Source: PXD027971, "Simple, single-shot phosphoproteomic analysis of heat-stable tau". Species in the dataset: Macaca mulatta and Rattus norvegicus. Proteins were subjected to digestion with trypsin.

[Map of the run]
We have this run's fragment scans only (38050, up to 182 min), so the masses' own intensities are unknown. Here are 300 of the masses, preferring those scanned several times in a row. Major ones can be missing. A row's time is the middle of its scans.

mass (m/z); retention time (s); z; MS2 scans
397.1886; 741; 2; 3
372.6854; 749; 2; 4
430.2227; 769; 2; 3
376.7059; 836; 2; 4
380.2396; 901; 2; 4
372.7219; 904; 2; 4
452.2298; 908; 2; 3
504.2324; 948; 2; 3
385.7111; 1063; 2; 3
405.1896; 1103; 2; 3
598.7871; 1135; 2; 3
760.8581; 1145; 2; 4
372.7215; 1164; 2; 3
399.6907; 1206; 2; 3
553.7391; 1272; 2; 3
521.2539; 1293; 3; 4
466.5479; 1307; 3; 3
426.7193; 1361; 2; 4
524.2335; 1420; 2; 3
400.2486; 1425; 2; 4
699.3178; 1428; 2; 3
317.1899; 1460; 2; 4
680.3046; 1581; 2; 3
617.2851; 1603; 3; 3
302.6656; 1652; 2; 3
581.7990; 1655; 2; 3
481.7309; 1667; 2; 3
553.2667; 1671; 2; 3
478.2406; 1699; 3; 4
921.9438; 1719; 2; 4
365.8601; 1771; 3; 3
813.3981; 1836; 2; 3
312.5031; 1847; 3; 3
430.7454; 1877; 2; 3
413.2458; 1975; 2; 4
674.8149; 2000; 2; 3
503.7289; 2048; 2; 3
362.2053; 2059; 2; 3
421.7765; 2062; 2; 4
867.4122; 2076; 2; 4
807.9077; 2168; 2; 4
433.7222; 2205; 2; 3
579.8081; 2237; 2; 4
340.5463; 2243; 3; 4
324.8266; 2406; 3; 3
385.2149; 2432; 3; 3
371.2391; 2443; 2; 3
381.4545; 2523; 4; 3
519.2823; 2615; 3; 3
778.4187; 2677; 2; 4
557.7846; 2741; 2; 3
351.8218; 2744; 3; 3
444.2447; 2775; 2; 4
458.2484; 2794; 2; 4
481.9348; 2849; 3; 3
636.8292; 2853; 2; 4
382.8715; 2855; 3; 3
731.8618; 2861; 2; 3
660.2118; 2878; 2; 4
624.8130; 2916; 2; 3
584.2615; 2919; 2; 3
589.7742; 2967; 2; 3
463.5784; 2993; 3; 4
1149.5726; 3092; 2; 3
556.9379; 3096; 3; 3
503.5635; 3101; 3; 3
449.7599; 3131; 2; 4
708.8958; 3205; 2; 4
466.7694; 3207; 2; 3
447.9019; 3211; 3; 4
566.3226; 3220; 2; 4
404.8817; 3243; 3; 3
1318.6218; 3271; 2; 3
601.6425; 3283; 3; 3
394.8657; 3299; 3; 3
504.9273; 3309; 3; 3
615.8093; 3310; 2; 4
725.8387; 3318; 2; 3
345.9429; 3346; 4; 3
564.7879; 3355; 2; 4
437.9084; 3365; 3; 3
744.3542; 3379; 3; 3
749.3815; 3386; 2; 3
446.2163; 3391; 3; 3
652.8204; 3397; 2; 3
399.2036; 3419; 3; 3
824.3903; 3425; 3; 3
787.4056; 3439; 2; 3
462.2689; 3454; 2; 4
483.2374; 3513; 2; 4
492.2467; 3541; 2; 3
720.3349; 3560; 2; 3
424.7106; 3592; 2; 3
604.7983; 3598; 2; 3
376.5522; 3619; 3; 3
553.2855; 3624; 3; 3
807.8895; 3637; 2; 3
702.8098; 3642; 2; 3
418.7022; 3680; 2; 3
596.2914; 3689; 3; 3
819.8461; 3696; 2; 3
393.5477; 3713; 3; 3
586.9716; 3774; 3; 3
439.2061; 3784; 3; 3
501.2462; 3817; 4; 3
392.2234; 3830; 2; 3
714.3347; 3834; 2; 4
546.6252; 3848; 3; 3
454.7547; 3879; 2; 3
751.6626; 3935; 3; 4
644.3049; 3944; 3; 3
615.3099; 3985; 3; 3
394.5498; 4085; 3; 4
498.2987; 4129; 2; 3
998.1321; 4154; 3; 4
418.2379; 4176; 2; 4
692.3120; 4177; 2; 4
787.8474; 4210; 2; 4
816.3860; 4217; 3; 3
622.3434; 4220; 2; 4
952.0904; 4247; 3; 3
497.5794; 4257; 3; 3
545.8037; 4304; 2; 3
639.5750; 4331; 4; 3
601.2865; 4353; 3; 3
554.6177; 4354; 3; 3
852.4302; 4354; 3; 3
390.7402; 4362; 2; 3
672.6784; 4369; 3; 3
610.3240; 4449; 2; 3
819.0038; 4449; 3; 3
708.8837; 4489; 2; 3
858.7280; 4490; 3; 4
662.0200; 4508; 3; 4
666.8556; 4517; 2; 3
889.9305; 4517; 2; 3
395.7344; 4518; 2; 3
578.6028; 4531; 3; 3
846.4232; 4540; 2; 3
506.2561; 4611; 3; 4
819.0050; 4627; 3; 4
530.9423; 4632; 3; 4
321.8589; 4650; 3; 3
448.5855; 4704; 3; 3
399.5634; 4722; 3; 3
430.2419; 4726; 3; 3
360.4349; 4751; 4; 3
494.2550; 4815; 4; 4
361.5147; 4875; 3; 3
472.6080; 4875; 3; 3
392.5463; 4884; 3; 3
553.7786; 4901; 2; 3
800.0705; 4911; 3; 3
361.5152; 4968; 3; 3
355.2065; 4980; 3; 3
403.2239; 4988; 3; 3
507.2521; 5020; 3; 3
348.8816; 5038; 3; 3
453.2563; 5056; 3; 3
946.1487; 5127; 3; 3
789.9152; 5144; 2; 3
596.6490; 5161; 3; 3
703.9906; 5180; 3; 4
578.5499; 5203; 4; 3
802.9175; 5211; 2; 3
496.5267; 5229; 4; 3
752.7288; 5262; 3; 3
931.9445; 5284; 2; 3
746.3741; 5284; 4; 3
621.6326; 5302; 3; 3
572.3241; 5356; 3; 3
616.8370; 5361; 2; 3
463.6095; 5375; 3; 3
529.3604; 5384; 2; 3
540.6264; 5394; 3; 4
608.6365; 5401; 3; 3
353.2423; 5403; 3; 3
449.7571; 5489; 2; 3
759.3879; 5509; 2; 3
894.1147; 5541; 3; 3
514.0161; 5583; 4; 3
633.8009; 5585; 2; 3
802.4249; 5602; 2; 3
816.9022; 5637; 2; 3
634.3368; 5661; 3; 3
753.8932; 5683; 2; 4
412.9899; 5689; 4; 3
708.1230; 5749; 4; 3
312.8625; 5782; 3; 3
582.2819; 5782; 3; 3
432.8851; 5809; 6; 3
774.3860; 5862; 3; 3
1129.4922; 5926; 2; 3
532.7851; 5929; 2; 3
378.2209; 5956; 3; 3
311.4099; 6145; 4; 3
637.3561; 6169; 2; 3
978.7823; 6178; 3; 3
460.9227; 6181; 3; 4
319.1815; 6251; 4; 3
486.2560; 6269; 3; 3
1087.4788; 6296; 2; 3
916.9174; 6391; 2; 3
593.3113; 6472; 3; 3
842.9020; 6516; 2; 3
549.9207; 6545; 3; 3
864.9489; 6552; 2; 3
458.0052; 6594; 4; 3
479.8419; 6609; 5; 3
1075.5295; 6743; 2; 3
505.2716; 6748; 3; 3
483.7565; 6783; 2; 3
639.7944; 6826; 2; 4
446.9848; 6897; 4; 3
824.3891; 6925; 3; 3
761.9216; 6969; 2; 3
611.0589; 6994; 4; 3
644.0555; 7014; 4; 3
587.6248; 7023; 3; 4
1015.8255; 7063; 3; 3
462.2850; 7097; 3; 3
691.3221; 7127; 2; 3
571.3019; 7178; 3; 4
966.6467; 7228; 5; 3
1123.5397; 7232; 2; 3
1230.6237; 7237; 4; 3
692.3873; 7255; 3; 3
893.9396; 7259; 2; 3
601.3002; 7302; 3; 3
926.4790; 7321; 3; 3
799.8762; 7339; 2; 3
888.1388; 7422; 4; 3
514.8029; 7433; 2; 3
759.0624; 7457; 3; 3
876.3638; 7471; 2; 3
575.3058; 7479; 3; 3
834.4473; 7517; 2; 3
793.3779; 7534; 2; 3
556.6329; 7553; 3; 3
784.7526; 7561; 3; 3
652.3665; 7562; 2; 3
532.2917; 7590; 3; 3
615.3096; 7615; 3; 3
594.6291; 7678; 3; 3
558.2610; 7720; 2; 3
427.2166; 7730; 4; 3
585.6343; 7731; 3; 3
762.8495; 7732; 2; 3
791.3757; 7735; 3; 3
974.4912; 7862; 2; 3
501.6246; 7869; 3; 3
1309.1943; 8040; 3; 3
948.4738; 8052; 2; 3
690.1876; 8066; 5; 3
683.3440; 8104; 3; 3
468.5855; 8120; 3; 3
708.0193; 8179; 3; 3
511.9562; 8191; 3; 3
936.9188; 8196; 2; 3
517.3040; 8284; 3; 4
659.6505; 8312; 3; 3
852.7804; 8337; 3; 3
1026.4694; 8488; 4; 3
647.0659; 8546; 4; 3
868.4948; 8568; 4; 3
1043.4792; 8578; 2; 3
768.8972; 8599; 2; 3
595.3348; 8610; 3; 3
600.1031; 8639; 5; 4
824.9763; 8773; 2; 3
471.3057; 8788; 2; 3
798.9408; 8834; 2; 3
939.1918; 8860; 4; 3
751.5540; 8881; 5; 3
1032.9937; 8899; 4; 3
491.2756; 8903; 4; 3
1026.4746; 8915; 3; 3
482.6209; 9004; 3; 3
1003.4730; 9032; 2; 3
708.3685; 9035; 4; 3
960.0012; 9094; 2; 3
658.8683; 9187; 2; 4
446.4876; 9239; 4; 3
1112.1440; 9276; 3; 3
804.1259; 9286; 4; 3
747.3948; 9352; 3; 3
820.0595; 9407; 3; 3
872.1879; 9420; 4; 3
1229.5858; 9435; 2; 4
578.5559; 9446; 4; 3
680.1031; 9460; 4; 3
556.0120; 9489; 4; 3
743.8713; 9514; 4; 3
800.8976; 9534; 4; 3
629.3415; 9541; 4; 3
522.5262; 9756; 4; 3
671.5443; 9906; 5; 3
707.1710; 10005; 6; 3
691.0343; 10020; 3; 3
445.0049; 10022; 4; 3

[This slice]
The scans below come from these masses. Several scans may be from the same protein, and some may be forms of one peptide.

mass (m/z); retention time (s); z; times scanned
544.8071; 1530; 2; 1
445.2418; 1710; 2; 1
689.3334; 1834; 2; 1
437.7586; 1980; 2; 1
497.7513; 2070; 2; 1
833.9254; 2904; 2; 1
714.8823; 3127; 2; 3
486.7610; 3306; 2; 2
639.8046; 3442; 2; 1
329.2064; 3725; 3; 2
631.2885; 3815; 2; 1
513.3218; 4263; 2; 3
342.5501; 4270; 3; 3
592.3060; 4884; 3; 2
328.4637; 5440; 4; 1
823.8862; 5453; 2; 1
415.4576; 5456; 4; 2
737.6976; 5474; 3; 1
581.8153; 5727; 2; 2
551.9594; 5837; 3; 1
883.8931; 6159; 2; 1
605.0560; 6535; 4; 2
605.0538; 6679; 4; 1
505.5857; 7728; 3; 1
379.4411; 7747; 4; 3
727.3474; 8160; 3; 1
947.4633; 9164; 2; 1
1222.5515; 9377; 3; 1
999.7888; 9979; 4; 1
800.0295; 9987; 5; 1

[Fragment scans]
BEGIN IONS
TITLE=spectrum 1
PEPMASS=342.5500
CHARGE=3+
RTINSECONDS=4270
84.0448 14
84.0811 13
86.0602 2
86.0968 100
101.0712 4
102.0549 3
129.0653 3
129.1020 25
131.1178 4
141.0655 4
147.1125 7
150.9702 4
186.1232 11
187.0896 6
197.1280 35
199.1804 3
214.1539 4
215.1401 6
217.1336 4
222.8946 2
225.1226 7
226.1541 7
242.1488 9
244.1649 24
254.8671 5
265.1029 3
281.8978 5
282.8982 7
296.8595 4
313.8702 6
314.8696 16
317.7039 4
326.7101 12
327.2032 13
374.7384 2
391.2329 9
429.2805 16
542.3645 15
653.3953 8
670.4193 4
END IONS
Sequences that fit: {"ELIQLGKPK": "99%"}
Annotated peaks: 86.0968 Imm-L/I; 129.1020 y1-H2O; 244.1649 y2; 429.2805 y4; 542.3645 y5; 84.0448 Imm-E-H2O; 84.0811 Imm-K-NH3; 327.2032 y6-NH3²⁺; 186.1232 internal GK; 242.1488 internal IQ; 653.3953 y6-NH3; 225.1226 b2-H2O; 226.1541 y2-H2O; 147.1125 y1; 215.1401 a2; 101.0712 Imm-Q; 214.1539 internal IQ-CO; 670.4193 y6; 102.0549 a1

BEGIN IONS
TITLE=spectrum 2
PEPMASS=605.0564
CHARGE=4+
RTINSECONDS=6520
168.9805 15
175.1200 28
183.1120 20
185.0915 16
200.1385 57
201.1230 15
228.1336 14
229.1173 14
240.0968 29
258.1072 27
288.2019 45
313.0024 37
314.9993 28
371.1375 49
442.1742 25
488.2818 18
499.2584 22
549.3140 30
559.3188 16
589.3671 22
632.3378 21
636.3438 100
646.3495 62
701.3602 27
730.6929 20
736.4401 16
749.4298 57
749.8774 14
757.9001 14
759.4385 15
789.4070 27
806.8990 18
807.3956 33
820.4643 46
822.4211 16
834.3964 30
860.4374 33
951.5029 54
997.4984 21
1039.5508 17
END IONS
Sequences that fit: {"NLSDSEKELYIQHAKEDEIR": "90%"}
Annotated peaks: 200.1385 a2; 288.2019 y2; 860.4374 y7; 175.1200 y1; 789.4070 y6; 701.3602 y11²⁺; 499.2584 y8²⁺; 997.4984 y8; 730.6929 y18³⁺; 822.4211 y13²⁺; 228.1336 b2; 757.9001 y12²⁺

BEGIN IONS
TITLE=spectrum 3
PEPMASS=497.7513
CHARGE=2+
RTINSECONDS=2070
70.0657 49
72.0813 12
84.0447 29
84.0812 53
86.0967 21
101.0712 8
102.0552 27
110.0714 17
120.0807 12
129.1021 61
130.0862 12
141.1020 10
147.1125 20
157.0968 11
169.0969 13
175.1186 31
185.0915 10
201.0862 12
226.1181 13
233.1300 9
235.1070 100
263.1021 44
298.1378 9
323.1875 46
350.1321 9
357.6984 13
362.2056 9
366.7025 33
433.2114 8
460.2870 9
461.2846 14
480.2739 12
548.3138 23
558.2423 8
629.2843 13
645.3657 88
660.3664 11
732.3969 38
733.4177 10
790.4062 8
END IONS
Sequences that fit: {"DFSPSSAKR": "99%"}
Annotated peaks: 235.1070 a2; 645.3657 y6; 84.0812 Imm-K-NH3; 70.0657 Imm-P; 323.1875 y6²⁺; 263.1021 b2; 732.3969 y7; 366.7025 y7²⁺; 175.1186 y1; 548.3138 y5; 461.2846 y4; 357.6984 y7-H2O²⁺; 120.0807 Imm-F; 157.0968 internal SP-CO; 185.0915 internal SP; 350.1321 b3

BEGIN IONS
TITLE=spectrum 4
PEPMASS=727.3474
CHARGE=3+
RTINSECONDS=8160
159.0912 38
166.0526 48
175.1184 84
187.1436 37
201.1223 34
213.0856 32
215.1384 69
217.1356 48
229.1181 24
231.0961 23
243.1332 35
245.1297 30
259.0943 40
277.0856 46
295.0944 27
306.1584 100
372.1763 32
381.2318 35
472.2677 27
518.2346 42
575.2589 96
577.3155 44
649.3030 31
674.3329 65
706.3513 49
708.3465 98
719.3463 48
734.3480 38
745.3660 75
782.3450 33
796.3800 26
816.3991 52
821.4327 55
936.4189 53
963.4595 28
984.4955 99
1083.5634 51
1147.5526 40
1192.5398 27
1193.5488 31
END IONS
Sequences that fit: {"IETDHWPGPPSFAAVGPDMR": "99%"}
Annotated peaks: 306.1584 y2; 575.2589 y5; 175.1184 y1; 745.3660 y7; 215.1384 a2; 674.3329 y6; 936.4189 b8; 816.3991 y8; 518.2346 y4; 1147.5526 y11; 159.0912 Imm-W; 243.1332 b2; 782.3450 b6; 213.0856 internal PD; 963.4595 y9; 231.0961 internal ET

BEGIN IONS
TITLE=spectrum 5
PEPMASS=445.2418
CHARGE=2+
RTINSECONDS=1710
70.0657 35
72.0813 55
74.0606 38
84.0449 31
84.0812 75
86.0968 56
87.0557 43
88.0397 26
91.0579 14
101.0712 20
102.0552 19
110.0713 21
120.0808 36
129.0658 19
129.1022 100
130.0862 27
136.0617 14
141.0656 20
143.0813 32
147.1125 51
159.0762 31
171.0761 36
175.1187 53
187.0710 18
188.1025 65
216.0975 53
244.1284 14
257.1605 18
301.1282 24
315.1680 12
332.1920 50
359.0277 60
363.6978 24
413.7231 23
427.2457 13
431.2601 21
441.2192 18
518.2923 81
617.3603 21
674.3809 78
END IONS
Sequences that fit: {"NTGVSVGQK": "99%"}
Annotated peaks: 129.1022 y1-H2O; 518.2923 y5; 674.3809 y7; 84.0812 Imm-K-NH3; 188.1025 a2; 72.0813 Imm-V; 216.0975 b2; 147.1125 y1; 332.1920 y3; 87.0557 a1; 74.0606 Imm-T; 84.0449 Imm-Q-NH3; 130.0862 y1-NH3; 431.2601 y4; 617.3603 y6; 101.0712 Imm-Q; 257.1605 y2-H2O; 244.1284 internal GVS; 315.1680 y3-NH3

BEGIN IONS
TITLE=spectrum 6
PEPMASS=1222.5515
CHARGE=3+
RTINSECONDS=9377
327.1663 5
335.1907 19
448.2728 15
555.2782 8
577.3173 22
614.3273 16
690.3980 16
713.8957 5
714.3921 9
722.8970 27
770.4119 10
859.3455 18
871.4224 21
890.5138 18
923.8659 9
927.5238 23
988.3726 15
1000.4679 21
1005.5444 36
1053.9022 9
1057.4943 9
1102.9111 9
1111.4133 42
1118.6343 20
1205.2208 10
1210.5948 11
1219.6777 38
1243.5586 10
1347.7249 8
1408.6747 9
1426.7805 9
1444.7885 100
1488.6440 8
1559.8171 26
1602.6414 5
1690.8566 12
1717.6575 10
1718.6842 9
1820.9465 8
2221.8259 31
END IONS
Sequences that fit: {"RKEAEGAEEGGEEDDDEEMDPQTIDSLIELSTK": "90%"}
Annotated peaks: 1444.7885 y13; 1111.4133 b20²⁺; 1219.6777 y11; 1005.5444 y9; 2221.8259 b20; 722.8970 y13²⁺; 1559.8171 y14; 577.3173 y5; 1000.4679 b9; 871.4224 b8; 1118.6343 y10; 335.1907 y3; 859.3455 b16²⁺; 890.5138 y8; 614.3273 b5; 690.3980 y6; 448.2728 y4; 988.3726 b18²⁺; 1690.8566 y15; 1243.5586 b12; 1717.6575 b16; 1426.7805 y13-H2O; 1102.9111 b20-NH3²⁺; 1053.9022 b19²⁺; 714.3921 y13-NH3²⁺; 923.8659 b17²⁺; 1057.4943 b10; 1347.7249 y12; 555.2782 internal PQTID; 327.1663 b6-H2O²⁺; 713.8957 y13-H2O²⁺; 1602.6414 b15

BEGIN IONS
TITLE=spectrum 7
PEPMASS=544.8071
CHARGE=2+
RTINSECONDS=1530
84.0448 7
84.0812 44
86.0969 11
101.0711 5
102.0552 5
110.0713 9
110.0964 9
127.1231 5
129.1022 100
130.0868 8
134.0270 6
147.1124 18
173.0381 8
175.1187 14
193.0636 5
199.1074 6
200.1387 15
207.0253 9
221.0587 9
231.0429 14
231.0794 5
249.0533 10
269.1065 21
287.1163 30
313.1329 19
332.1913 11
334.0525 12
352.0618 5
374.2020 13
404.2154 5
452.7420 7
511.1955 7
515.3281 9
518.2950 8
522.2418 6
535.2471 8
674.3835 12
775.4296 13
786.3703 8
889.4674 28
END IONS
Compared with scan 5, the neutral mass is about 199.13 Da heavier. Recurring here: scan 5's y1, y3, y5 and y7.
Sequences that fit: {"AKNTGVSVGQK": "99%"}
Annotated peaks: 129.1022 y1-H2O; 84.0812 Imm-K-NH3; 889.4674 y9; 147.1124 y1; 200.1387 b2; 775.4296 y8; 674.3835 y7; 332.1913 y3; 518.2950 y5; 130.0868 y1-NH3; 84.0448 Imm-Q-NH3; 101.0711 Imm-Q

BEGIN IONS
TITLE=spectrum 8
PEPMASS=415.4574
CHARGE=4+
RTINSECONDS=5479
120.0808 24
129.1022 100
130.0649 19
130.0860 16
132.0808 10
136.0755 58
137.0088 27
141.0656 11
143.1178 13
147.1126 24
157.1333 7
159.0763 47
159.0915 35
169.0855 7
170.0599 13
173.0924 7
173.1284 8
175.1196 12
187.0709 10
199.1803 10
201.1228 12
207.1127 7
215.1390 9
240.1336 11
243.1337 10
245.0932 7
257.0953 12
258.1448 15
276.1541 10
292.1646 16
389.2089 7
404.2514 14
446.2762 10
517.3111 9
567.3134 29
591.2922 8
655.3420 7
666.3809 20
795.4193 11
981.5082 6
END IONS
Sequences that fit: {"DAYKAEWEVYKEK": "99%"}
Annotated peaks: 129.1022 y1-H2O; 136.0755 Imm-Y; 159.0763 a2; 159.0915 Imm-W; 567.3134 y4; 147.1126 y1; 666.3809 y5; 130.0860 y1-NH3; 292.1646 internal YK; 258.1448 y2-H2O; 404.2514 y3; 795.4193 y6; 276.1541 y2; 187.0709 b2; 591.2922 y9²⁺; 655.3420 y10²⁺; 389.2089 y6-H2O²⁺; 981.5082 y7

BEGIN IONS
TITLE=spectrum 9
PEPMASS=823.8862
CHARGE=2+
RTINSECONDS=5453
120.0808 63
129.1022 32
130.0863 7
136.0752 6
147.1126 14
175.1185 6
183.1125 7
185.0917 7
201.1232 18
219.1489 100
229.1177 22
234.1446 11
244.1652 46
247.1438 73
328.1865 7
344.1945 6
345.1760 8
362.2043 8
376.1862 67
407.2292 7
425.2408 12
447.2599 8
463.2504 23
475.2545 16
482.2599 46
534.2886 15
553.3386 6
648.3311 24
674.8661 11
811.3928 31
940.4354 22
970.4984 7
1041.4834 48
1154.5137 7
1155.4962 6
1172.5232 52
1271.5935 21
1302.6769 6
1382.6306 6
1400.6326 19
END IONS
Sequences that fit: {"FVEVMTEYNATQSK": "99%"}
Annotated peaks: 219.1489 a2; 247.1438 b2; 376.1862 b3; 120.0808 Imm-F; 1172.5232 y10; 1041.4834 y9; 129.1022 y1-H2O; 811.3928 y7; 648.3311 y6; 463.2504 y4; 229.1177 internal VE; 940.4354 y8; 1271.5935 y11; 1400.6326 y12; 201.1232 internal VE-CO; 475.2545 b4; 534.2886 y5; 147.1126 y1; 234.1446 y2; 345.1760 y3-NH3; 362.2043 y3; 447.2599 a4; 328.1865 internal VEV; 130.0863 y1-NH3; 1154.5137 y10-H2O; 1155.4962 y10-NH3; 344.1945 y3-H2O; 1382.6306 y12-H2O; 136.0752 Imm-Y

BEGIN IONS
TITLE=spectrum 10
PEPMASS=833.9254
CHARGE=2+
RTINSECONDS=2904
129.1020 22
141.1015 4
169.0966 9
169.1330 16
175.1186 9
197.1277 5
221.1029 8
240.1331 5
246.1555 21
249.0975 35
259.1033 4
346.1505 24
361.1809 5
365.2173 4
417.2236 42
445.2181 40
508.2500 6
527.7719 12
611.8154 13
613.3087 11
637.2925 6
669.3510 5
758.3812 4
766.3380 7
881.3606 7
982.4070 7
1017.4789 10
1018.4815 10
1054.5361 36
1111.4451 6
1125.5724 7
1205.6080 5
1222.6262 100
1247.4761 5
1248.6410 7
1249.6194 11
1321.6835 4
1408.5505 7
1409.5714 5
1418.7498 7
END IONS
Sequences that fit: {"[-17.0265]-QHPVPAPAQNQNQVR": "99%"}
Annotated peaks: 1222.6262 y11; 417.2236 a4; 445.2181 b4; 1054.5361 y9; 249.0975 b2; 346.1505 b3; 169.1330 internal PV-CO; 611.8154 y11²⁺; 527.7719 y9²⁺; 613.3087 b6; 175.1186 y1; 169.0966 internal PA; 221.1029 a2; 1125.5724 y10; 1418.7498 y13; 1205.6080 y11-NH3; 197.1277 internal PV; 240.1331 internal APA; 141.1015 internal PA-CO; 758.3812 y6; 365.2173 internal PVPA; 1321.6835 y12

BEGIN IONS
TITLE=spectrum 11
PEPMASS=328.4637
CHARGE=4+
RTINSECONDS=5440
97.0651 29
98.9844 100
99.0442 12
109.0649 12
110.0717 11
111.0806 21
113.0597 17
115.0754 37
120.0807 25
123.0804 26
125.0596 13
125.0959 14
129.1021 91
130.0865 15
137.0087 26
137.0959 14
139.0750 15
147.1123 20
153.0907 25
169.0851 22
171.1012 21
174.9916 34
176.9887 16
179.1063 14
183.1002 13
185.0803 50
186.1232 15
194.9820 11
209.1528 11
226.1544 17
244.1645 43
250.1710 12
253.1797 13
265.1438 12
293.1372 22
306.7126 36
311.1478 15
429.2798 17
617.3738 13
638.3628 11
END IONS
Sequences that fit: {"RKELIQLGKPK as its M+1 isotope": "50%"}
Annotated peaks: 129.1021 y1-H2O; 244.1645 y2; 147.1123 y1; 226.1544 y2-H2O; 429.2798 y4; 130.0865 y1-NH3

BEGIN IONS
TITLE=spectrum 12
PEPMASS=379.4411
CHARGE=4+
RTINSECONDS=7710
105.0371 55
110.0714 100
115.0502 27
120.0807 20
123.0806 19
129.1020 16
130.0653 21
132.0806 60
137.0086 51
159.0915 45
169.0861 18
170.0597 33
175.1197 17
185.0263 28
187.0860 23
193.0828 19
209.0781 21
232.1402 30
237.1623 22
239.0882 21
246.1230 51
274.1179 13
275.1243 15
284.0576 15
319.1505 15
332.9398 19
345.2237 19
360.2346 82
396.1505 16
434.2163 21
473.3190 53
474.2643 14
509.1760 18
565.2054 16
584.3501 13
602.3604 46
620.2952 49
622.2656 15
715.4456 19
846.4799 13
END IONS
Sequences that fit: {"SWEEHMIEIGRK": "99%"}
Annotated peaks: 110.0714 Imm-H; 360.2346 y3; 473.3190 y4; 246.1230 a2; 602.3604 y5; 159.0915 Imm-W; 237.1623 y4²⁺; 715.4456 y6; 129.1020 y1-H2O; 396.1505 internal EEH; 274.1179 b2; 846.4799 y7; 584.3501 y5-H2O

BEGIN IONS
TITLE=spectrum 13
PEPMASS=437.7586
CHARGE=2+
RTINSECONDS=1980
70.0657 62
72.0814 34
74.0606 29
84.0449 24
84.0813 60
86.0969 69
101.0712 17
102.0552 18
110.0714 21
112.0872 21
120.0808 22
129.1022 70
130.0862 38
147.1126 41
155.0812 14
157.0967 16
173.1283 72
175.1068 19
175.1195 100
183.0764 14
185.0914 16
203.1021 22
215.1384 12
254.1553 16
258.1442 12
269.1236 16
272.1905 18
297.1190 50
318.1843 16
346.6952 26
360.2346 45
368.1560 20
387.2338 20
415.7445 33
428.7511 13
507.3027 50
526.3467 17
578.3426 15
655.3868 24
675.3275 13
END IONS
Sequences that fit: {"TTELVRR": "98%"}
Annotated peaks: 175.1195 y1; 86.0969 Imm-L/I; 72.0814 Imm-V; 74.0606 a1; 84.0449 Imm-E-H2O; 655.3868 y5-NH3; 203.1021 b2; 112.0872 Imm-R-NH3; 387.2338 y6²⁺; 175.1068 a2; 272.1905 y4²⁺; 102.0552 Imm-E; 526.3467 y4-NH3; 185.0914 b2-H2O; 428.7511 precursor-H2O²⁺

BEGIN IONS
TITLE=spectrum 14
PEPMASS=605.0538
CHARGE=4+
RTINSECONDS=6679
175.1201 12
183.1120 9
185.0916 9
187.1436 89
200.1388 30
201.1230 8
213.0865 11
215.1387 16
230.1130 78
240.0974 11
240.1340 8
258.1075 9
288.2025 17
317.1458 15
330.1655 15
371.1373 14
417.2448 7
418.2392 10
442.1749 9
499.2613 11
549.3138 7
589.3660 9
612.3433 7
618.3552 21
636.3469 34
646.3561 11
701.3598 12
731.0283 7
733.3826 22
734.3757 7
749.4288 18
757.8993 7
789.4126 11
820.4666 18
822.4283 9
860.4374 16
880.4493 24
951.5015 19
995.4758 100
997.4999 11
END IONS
The same precursor as scan 2, but 3 min later. Shared peaks include that scan's y2, y6, y7, y8, y8²⁺, y11²⁺, y12²⁺ and y13²⁺.
Sequences that fit: {"NLSDSEKELYIQHAKEDEIR": "90%"}
Annotated peaks: 200.1388 a2; 288.2025 y2; 860.4374 y7; 175.1201 y1; 701.3598 y11²⁺; 499.2613 y8²⁺; 789.4126 y6; 997.4999 y8; 822.4283 y13²⁺; 417.2448 y3; 757.8993 y12²⁺

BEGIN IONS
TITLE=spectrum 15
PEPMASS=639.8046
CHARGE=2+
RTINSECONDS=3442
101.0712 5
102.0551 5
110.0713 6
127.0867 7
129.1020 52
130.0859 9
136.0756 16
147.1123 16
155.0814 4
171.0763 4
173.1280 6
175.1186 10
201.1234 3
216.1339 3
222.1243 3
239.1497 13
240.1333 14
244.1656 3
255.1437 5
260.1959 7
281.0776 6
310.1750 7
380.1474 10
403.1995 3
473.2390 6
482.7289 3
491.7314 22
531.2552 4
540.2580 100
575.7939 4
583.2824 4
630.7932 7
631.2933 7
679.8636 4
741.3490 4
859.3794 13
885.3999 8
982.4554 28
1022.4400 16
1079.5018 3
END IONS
Sequences that fit: {"QKYGAEEYYK": "99%"}
Annotated peaks: 129.1020 y1-H2O; 1022.4400 y8; 136.0756 Imm-Y; 147.1123 y1; 240.1333 b2-NH3; 239.1497 b2-H2O; 859.3794 y7; 130.0859 y1-NH3; 631.2933 precursor-NH3²⁺; 630.7932 precursor-H2O²⁺; 310.1750 y2; 473.2390 y3; 102.0551 Imm-E; 101.0712 a1; 531.2552 b5-NH3; 403.1995 b3-NH3

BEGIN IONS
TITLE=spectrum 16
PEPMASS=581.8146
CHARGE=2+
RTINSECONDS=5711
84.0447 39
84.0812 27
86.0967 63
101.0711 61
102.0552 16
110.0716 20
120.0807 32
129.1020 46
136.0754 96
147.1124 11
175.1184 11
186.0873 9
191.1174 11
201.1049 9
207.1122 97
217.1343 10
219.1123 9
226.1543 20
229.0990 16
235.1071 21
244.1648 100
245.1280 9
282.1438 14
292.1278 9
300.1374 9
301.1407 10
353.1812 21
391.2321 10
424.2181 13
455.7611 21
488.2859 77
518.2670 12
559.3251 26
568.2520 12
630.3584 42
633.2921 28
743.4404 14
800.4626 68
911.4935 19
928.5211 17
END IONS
Sequences that fit: {"AYQGLAAPFPK": "99%"}
Annotated peaks: 244.1648 y2; 207.1122 a2; 136.0754 Imm-Y; 488.2859 y4; 800.4626 y8; 86.0967 Imm-L/I; 101.0711 Imm-Q; 129.1020 y1-H2O; 630.3584 y6; 84.0447 Imm-Q-NH3; 120.0807 Imm-F; 84.0812 Imm-K-NH3; 559.3251 y5; 235.1071 b2; 226.1543 y2-H2O; 911.4935 y9-NH3; 928.5211 y9; 743.4404 y7; 147.1124 y1; 217.1343 internal PF-CO; 391.2321 y3; 245.1280 internal PF; 186.0873 internal QG; 292.1278 internal YQ

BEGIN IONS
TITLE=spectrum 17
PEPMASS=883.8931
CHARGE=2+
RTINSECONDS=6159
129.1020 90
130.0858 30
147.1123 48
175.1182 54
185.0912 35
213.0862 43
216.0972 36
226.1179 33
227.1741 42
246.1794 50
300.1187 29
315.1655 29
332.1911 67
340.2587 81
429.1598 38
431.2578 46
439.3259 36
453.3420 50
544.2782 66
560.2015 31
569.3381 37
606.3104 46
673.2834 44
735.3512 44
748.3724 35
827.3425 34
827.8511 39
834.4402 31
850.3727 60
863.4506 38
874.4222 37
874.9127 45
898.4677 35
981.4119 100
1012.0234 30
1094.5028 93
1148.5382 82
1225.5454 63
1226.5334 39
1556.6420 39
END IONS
Sequences that fit: {"IPDSEMLMDEGTSDVK": "99%"}
Annotated peaks: 981.4119 y9; 1094.5028 y10; 129.1020 y1-H2O; 1225.5454 y11; 850.3727 y8; 246.1794 y2; 147.1123 y1; 606.3104 y6; 673.2834 b6; 735.3512 y7; 827.8511 y15²⁺ M+1; 1556.6420 y14; 429.1598 internal PDSE; 827.3425 y15²⁺; 560.2015 internal PDSEM; 130.0858 y1-NH3; 300.1187 internal PDS

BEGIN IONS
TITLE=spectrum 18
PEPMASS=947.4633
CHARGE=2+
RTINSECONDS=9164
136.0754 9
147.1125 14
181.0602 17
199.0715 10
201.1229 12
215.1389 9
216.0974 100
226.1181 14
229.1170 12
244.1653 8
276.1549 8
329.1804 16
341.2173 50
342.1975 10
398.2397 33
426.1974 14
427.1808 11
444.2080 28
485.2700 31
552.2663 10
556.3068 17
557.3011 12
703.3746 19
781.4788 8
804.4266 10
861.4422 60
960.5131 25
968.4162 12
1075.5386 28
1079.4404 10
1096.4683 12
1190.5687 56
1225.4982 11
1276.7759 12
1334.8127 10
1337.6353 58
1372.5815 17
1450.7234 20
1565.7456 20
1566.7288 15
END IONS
Sequences that fit: {"SQLDLFDDVGTFASGPPK": "99%"}
Annotated peaks: 216.0974 b2; 861.4422 y9; 1337.6353 y13; 1190.5687 y12; 341.2173 y3; 398.2397 y4; 485.2700 y5; 444.2080 b4; 1075.5386 y11; 960.5131 y10; 1565.7456 y15; 1450.7234 y14; 703.3746 y7; 556.3068 y6; 329.1804 b3; 147.1125 y1; 426.1974 b4-H2O; 201.1229 internal LD-CO; 229.1170 internal LD; 427.1808 b4-NH3; 199.0715 b2-NH3; 804.4266 y8; 244.1653 y2

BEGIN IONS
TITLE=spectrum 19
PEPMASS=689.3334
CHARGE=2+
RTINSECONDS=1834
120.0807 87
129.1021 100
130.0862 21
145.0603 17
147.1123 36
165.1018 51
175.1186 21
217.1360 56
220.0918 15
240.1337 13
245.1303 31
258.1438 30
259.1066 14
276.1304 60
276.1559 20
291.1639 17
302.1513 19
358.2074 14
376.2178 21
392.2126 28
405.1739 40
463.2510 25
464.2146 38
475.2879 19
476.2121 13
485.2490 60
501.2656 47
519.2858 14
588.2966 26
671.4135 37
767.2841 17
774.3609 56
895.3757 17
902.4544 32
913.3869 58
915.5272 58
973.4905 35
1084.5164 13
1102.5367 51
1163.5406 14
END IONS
Sequences that fit: {"FQEAKGESPQEK": "99%"}
Annotated peaks: 129.1021 y1-H2O; 120.0807 Imm-F; 276.1304 b2; 774.3609 y7; 501.2656 y4; 405.1739 b3; 147.1123 y1; 973.4905 y9; 902.4544 y8; 258.1438 y2-H2O; 588.2966 y5; 130.0862 y1-NH3; 276.1559 y2; 259.1066 b2-NH3; 476.2121 b4

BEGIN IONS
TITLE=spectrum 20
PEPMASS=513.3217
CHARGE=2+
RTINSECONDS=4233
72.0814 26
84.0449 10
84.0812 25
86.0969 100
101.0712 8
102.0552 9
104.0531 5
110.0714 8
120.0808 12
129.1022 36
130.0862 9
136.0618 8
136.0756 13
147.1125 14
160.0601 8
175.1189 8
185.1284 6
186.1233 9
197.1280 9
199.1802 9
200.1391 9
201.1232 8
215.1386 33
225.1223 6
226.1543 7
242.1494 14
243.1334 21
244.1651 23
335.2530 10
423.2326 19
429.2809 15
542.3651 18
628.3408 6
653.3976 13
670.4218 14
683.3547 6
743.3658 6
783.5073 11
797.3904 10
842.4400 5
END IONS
The same neutral mass as scan 1, in a different charge state. Shared peaks include that scan's y1, y2, y4, y5 and y6.
Sequences that fit: {"ELIQLGKPK": "99%"}
Annotated peaks: 86.0969 Imm-L/I; 129.1022 y1-H2O; 215.1386 a2; 84.0812 Imm-K-NH3; 244.1651 y2; 243.1334 b2; 542.3651 y5; 429.2809 y4; 242.1494 internal IQ; 147.1125 y1; 670.4218 y6; 653.3976 y6-NH3; 783.5073 y7; 84.0449 Imm-E-H2O; 102.0552 a1; 130.0862 y1-NH3; 186.1233 internal GK; 101.0712 Imm-Q; 226.1543 y2-H2O; 225.1223 b2-H2O

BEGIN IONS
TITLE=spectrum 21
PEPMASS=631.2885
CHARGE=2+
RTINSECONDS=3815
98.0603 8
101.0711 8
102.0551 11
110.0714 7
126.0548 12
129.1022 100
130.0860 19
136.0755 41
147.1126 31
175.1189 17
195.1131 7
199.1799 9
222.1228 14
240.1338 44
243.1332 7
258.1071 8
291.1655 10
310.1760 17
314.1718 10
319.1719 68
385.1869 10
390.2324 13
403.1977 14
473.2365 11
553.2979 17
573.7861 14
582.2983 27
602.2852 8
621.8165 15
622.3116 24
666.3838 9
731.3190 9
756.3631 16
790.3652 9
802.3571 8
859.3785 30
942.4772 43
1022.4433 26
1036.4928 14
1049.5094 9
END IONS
Compared with scan 15, the neutral mass is about 17.03 Da lighter. Shared peaks include scan 15's y1, y2, y3, y7 and y8.
Sequences that fit: {"[-17.0265]-QKYGAEEYYK": "99%"}
Annotated peaks: 129.1022 y1-H2O; 240.1338 b2; 136.0755 Imm-Y; 147.1126 y1; 859.3785 y7; 1022.4433 y8; 130.0860 y1-NH3; 310.1760 y2; 222.1228 b2-H2O; 403.1977 b3; 473.2365 y3; 102.0551 Imm-E; 385.1869 b3-H2O; 731.3190 y5; 802.3571 y6; 258.1071 internal GAE; 602.2852 y4; 101.0711 Imm-Q

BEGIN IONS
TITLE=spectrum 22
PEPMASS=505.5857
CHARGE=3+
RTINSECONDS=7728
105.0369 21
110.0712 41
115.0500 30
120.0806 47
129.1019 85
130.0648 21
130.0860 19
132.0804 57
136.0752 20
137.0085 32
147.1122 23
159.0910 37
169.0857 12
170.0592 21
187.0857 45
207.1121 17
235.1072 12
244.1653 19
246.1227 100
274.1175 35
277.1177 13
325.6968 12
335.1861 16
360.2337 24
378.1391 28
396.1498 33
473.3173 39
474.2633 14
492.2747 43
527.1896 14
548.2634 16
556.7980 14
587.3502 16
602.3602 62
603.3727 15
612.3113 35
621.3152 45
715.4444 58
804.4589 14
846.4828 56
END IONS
The same neutral mass as scan 12, in a different charge state and at about the same time. Shared peaks include scan 12's b2, y3, y4, y5, y6 and y7.
Sequences that fit: {"SWEEHMIEIGRK": "99%"}
Annotated peaks: 246.1227 a2; 129.1019 y1-H2O; 602.3602 y5; 715.4444 y6; 846.4828 y7; 621.3152 y10²⁺; 492.2747 y8²⁺; 110.0712 Imm-H; 473.3173 y4; 159.0910 Imm-W; 274.1175 b2; 612.3113 y10-H2O²⁺; 396.1498 internal EEH; 378.1391 internal EEH-H2O; 360.2337 y3; 147.1122 y1; 130.0860 y1-NH3; 556.7980 y9²⁺; 527.1896 internal EEHM

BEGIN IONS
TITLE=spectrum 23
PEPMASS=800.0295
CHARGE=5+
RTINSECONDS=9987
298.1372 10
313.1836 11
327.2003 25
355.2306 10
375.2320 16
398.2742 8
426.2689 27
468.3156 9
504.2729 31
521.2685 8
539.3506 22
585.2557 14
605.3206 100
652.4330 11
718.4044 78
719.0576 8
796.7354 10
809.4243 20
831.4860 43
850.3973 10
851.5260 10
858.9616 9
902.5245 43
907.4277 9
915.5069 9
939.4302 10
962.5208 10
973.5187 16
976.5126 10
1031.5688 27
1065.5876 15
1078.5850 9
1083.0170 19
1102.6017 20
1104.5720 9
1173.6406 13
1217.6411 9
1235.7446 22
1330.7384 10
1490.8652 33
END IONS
Sequences that fit: {"ALAAVLLQALDRPASPPAPSGSQQGPAEEAAEALLTETVR": "90%"}
Annotated peaks: 605.3206 y5; 718.4044 y6; 902.5245 y8; 831.4860 y7; 1490.8652 b15; 504.2729 y4; 1031.5688 y9; 426.2689 b5; 327.2003 b4; 539.3506 b6; 1235.7446 b12; 1102.6017 y10; 375.2320 y3; 585.2557 internal PSGSQQ; 1173.6406 y11; 313.1836 internal LQA; 652.4330 b7; 851.5260 b9; 298.1372 internal PAE; 355.2306 internal LLQ; 521.2685 internal PASPPA; 398.2742 a5

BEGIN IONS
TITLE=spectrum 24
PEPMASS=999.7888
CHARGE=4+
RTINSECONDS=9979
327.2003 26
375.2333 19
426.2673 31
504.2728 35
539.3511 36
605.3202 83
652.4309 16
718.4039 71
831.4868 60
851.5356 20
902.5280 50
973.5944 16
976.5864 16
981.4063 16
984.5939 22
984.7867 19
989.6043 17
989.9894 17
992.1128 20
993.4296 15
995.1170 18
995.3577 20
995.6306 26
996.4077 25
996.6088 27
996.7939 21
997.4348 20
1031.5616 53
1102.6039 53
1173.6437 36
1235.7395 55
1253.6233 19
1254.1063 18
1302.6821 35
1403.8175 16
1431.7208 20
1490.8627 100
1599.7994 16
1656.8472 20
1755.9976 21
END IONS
Same neutral mass as scan 23, at another charge and at about the same time. Recurring here: that scan's y4, y5, y6, y7, y8, y9, y10 and y11.
Sequences that fit: {"ALAAVLLQALDRPASPPAPSGSQQGPAEEAAEALLTETVR": "90%"}
Annotated peaks: 1490.8627 b15; 605.3202 y5; 718.4039 y6; 831.4868 y7; 1235.7395 b12; 1102.6039 y10; 1031.5616 y9; 902.5280 y8; 1173.6437 y11; 539.3511 b6; 1302.6821 y12; 504.2728 y4; 426.2673 b5; 327.2003 b4; 1755.9976 b18; 1431.7208 y13; 851.5356 b9; 1656.8472 y16; 375.2333 y3; 1253.6233 y25²⁺; 1599.7994 y15; 652.4309 b7; 1403.8175 b14

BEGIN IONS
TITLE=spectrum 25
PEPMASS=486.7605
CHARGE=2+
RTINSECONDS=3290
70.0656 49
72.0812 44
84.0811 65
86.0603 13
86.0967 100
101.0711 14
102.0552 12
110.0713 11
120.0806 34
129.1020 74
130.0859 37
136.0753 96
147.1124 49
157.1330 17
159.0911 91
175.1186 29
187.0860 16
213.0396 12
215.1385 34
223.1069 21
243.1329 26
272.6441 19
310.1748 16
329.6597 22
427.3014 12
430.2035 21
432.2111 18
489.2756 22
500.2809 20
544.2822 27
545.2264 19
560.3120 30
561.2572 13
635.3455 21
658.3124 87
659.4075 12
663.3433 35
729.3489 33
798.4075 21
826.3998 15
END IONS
Sequences that fit: {"RLETYYK": "60%"}
Annotated peaks: 86.0967 Imm-L/I; 136.0753 Imm-Y; 129.1020 y1-H2O; 84.0811 Imm-K-NH3; 147.1124 y1; 130.0859 y1-NH3; 663.3433 b5; 635.3455 a5; 798.4075 y6-H2O; 500.2809 b4; 310.1748 y2; 826.3998 b6; 102.0552 Imm-E

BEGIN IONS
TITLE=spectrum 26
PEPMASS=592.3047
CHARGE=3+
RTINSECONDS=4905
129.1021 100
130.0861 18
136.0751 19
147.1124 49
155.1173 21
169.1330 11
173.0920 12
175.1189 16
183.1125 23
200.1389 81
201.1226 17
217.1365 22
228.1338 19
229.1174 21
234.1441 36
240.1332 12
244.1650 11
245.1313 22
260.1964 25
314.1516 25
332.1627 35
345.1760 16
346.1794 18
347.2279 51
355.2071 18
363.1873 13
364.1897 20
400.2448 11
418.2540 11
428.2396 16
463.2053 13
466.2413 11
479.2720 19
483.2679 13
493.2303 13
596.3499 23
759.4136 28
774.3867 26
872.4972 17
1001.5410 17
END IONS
Sequences that fit: {"NLSDSEKELYIQHAK": "99%"}
Annotated peaks: 129.1021 y1-H2O; 200.1389 a2; 147.1124 y1; 759.4136 y6; 774.3867 y13²⁺; 596.3499 y5; 136.0751 Imm-Y; 228.1338 b2; 130.0861 y1-NH3; 355.2071 y3; 201.1226 y2-NH3; 872.4972 y7; 1001.5410 y8; 345.1760 internal SEK; 428.2396 y7-NH3²⁺; 483.2679 y4; 466.2413 y4-NH3

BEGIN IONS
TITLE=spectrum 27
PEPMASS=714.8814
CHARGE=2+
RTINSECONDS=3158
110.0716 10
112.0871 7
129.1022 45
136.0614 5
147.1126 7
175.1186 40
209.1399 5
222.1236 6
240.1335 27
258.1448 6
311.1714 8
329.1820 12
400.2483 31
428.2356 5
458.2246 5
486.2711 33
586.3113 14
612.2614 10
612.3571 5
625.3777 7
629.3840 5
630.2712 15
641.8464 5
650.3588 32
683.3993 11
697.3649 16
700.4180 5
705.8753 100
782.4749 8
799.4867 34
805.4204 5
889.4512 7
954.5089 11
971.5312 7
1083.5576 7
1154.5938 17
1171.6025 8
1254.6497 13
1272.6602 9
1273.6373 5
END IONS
Sequences that fit: {"EKAEGDVAALNRR": "99%"}
Annotated peaks: 705.8753 precursor-H2O²⁺; 175.1186 y1; 799.4867 y7; 486.2711 y9²⁺; 650.3588 y12²⁺; 400.2483 y7²⁺; 240.1335 b2-H2O; 1154.5938 y11-NH3; 630.2712 b6; 586.3113 y11²⁺; 1254.6497 b12; 329.1820 b3; 954.5089 y9-NH3; 683.3993 y6-NH3; 612.2614 b6-H2O; 1171.6025 y11; 311.1714 b3-H2O; 1083.5576 y10-NH3; 971.5312 y9; 112.0871 Imm-R-NH3; 258.1448 b2; 700.4180 y6; 629.3840 y5; 612.3571 y5-NH3; 641.8464 y12-NH3²⁺; 428.2356 y3-NH3; 458.2246 b4

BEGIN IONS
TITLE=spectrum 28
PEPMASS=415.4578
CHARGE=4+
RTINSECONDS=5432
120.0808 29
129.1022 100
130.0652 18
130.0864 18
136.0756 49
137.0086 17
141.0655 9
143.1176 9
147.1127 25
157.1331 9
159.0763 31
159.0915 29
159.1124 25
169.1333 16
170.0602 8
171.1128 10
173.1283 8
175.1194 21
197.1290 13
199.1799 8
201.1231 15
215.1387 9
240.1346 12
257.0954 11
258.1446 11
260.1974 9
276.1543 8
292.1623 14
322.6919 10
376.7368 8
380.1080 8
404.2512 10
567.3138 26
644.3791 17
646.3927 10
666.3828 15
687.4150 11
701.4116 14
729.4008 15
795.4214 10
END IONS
Same precursor as scan 8. Shared peaks include scan 8's y1, y2, y3, y4, y5 and y6.
Sequences that fit: {"DAYKAEWEVYKEK": "99%"}
Annotated peaks: 129.1022 y1-H2O; 136.0756 Imm-Y; 159.0763 a2; 159.0915 Imm-W; 567.3138 y4; 147.1127 y1; 130.0864 y1-NH3; 666.3828 y5; 258.1446 y2-H2O; 795.4214 y6; 404.2512 y3; 276.1543 y2

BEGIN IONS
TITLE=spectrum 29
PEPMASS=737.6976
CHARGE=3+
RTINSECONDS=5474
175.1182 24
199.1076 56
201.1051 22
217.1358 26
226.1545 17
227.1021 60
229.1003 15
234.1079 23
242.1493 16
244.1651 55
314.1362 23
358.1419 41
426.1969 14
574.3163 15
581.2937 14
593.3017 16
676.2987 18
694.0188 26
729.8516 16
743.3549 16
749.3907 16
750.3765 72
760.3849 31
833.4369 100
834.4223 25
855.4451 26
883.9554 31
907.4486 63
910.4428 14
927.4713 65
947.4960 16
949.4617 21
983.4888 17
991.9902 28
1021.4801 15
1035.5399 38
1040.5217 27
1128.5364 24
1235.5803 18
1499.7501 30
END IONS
Sequences that fit: {"MPESGPLPETHKFGEGVSSPK": "99%"}
Annotated peaks: 750.3765 y14²⁺; 927.4713 y18²⁺; 907.4486 y9; 227.1021 internal PE; 199.1076 internal PE-CO; 244.1651 y2; 358.1419 b3; 1035.5399 y10; 883.9554 y17²⁺; 760.3849 y8; 1499.7501 y14; 991.9902 y19²⁺; 1040.5217 y20²⁺; 855.4451 y16²⁺; 694.0188 y20³⁺; 314.1362 internal PES; 201.1051 a2; 226.1545 y2-H2O; 983.4888 y19-NH3²⁺; 743.3549 y8-NH3; 593.3017 internal PETHK; 229.1003 b2; 574.3163 y6; 581.2937 internal PESGPL

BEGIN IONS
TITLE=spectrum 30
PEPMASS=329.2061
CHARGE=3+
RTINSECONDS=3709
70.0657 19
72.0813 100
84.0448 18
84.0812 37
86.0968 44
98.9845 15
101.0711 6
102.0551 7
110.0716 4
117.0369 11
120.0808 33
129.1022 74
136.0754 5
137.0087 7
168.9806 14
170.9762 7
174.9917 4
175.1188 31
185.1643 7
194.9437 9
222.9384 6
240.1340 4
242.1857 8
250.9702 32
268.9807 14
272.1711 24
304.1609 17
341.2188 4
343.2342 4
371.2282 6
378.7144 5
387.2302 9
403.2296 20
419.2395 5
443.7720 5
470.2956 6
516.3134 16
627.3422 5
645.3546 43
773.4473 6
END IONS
Sequences that fit: {"VLKEIVER": "99%"}
Annotated peaks: 72.0813 Imm-V; 86.0968 Imm-L/I; 645.3546 y5; 84.0812 Imm-K-NH3; 175.1188 y1; 403.2296 y3; 84.0448 Imm-E-H2O; 304.1609 y2; 516.3134 y4; 387.2302 y6²⁺; 242.1857 internal LK; 185.1643 a2; 102.0551 Imm-E; 371.2282 internal LKE; 470.2956 b4; 773.4473 y6; 627.3422 y5-H2O; 378.7144 y6-NH3²⁺; 443.7720 y7²⁺

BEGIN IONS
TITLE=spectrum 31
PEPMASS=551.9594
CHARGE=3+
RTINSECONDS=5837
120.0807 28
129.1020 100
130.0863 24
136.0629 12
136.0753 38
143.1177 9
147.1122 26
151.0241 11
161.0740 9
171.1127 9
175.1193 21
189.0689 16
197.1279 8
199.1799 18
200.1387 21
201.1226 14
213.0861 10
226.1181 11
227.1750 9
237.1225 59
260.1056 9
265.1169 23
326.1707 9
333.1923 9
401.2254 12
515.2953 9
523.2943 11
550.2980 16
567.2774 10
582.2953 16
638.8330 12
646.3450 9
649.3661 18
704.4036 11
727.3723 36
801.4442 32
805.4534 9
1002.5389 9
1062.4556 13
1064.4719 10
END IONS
Sequences that fit: {"TYIIGELHPDDRPK": "90%"}
Annotated peaks: 129.1020 y1-H2O; 237.1225 a2; 136.0753 Imm-Y; 727.3723 y6; 147.1122 y1; 130.0863 y1-NH3; 265.1169 b2; 582.2953 y10²⁺; 638.8330 y11²⁺; 515.2953 y4

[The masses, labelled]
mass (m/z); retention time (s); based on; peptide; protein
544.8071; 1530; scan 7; AKNTGVSVGQK; Opcml
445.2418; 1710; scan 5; NTGVSVGQK; Opcml
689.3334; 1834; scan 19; FQEAKGESPQEK; TFAM
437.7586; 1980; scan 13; TTELVRR; TFAM
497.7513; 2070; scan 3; DFSPSSAKR; VGF
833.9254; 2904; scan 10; [-17.0265]-QHPVPAPAQNQNQVR; ZYX
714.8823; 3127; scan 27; EKAEGDVAALNRR; Tropomyosin alpha-4 chain (A0A5F8APT4)
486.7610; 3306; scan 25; RLETYYK (uncertain); AK1, if the peptide is right
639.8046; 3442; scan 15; QKYGAEEYYK; TFAM
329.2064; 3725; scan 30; VLKEIVER; CAPRIN1
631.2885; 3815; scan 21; [-17.0265]-QKYGAEEYYK; TFAM
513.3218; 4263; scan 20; ELIQLGKPK; TFAM
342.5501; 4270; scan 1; ELIQLGKPK; TFAM
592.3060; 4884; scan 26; NLSDSEKELYIQHAK; TFAM
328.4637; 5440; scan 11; RKELIQLGKPK as its M+1 isotope (only a guess); TFAM, if the peptide is right
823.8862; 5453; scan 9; FVEVMTEYNATQSK; Stx1b
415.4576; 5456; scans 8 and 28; DAYKAEWEVYKEK; TFAM
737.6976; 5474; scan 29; MPESGPLPETHKFGEGVSSPK; VGF
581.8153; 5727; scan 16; AYQGLAAPFPK; VGF
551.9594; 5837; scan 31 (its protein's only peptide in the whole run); TYIIGELHPDDRPK; CYB5A (rests on one peptide)
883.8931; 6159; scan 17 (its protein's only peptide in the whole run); IPDSEMLMDEGTSDVK; FAM169A (rests on one peptide)
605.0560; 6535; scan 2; NLSDSEKELYIQHAKEDEIR; TFAM
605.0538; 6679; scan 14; NLSDSEKELYIQHAKEDEIR; TFAM
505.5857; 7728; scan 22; SWEEHMIEIGRK; TFAM
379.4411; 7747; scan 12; SWEEHMIEIGRK; TFAM
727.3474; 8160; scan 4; IETDHWPGPPSFAAVGPDMR; ABLIM1
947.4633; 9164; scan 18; SQLDLFDDVGTFASGPPK; Arfgap2
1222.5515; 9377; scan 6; RKEAEGAEEGGEEDDDEEMDPQTIDSLIELSTK; VGF
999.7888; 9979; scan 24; ALAAVLLQALDRPASPPAPSGSQQGPAEEAAEALLTETVR; VGF
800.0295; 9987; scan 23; ALAAVLLQALDRPASPPAPSGSQQGPAEEAAEALLTETVR; VGF

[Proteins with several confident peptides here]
- Scans 1, 2, 8, 12, 13, 14, 15, 19, 20, 21, 22, 26 and 28: 8 peptides of Transcription factor A, mitochondrial (TFAM, F7FXP0). These scans cover residues 77-83, 101-113, 148-156, 170-181, 191-210, 217-228 and 239-248 of its 248 residues. Scan 11 may belong here too.
- Scans 3, 6, 16, 23, 24 and 29: 5 peptides of VGF nerve growth factor inducible (VGF, F6QHR1). These scans cover residues 81-120, 168-176, 235-255, 268-278 and 429-461 of its 615 residues.
- Scans 5 and 7: 2 peptides of Opioid-binding protein/cell adhesion molecule (Opcml, P32736, Rattus norvegicus). These scans cover residues 229-239 of its 345 residues.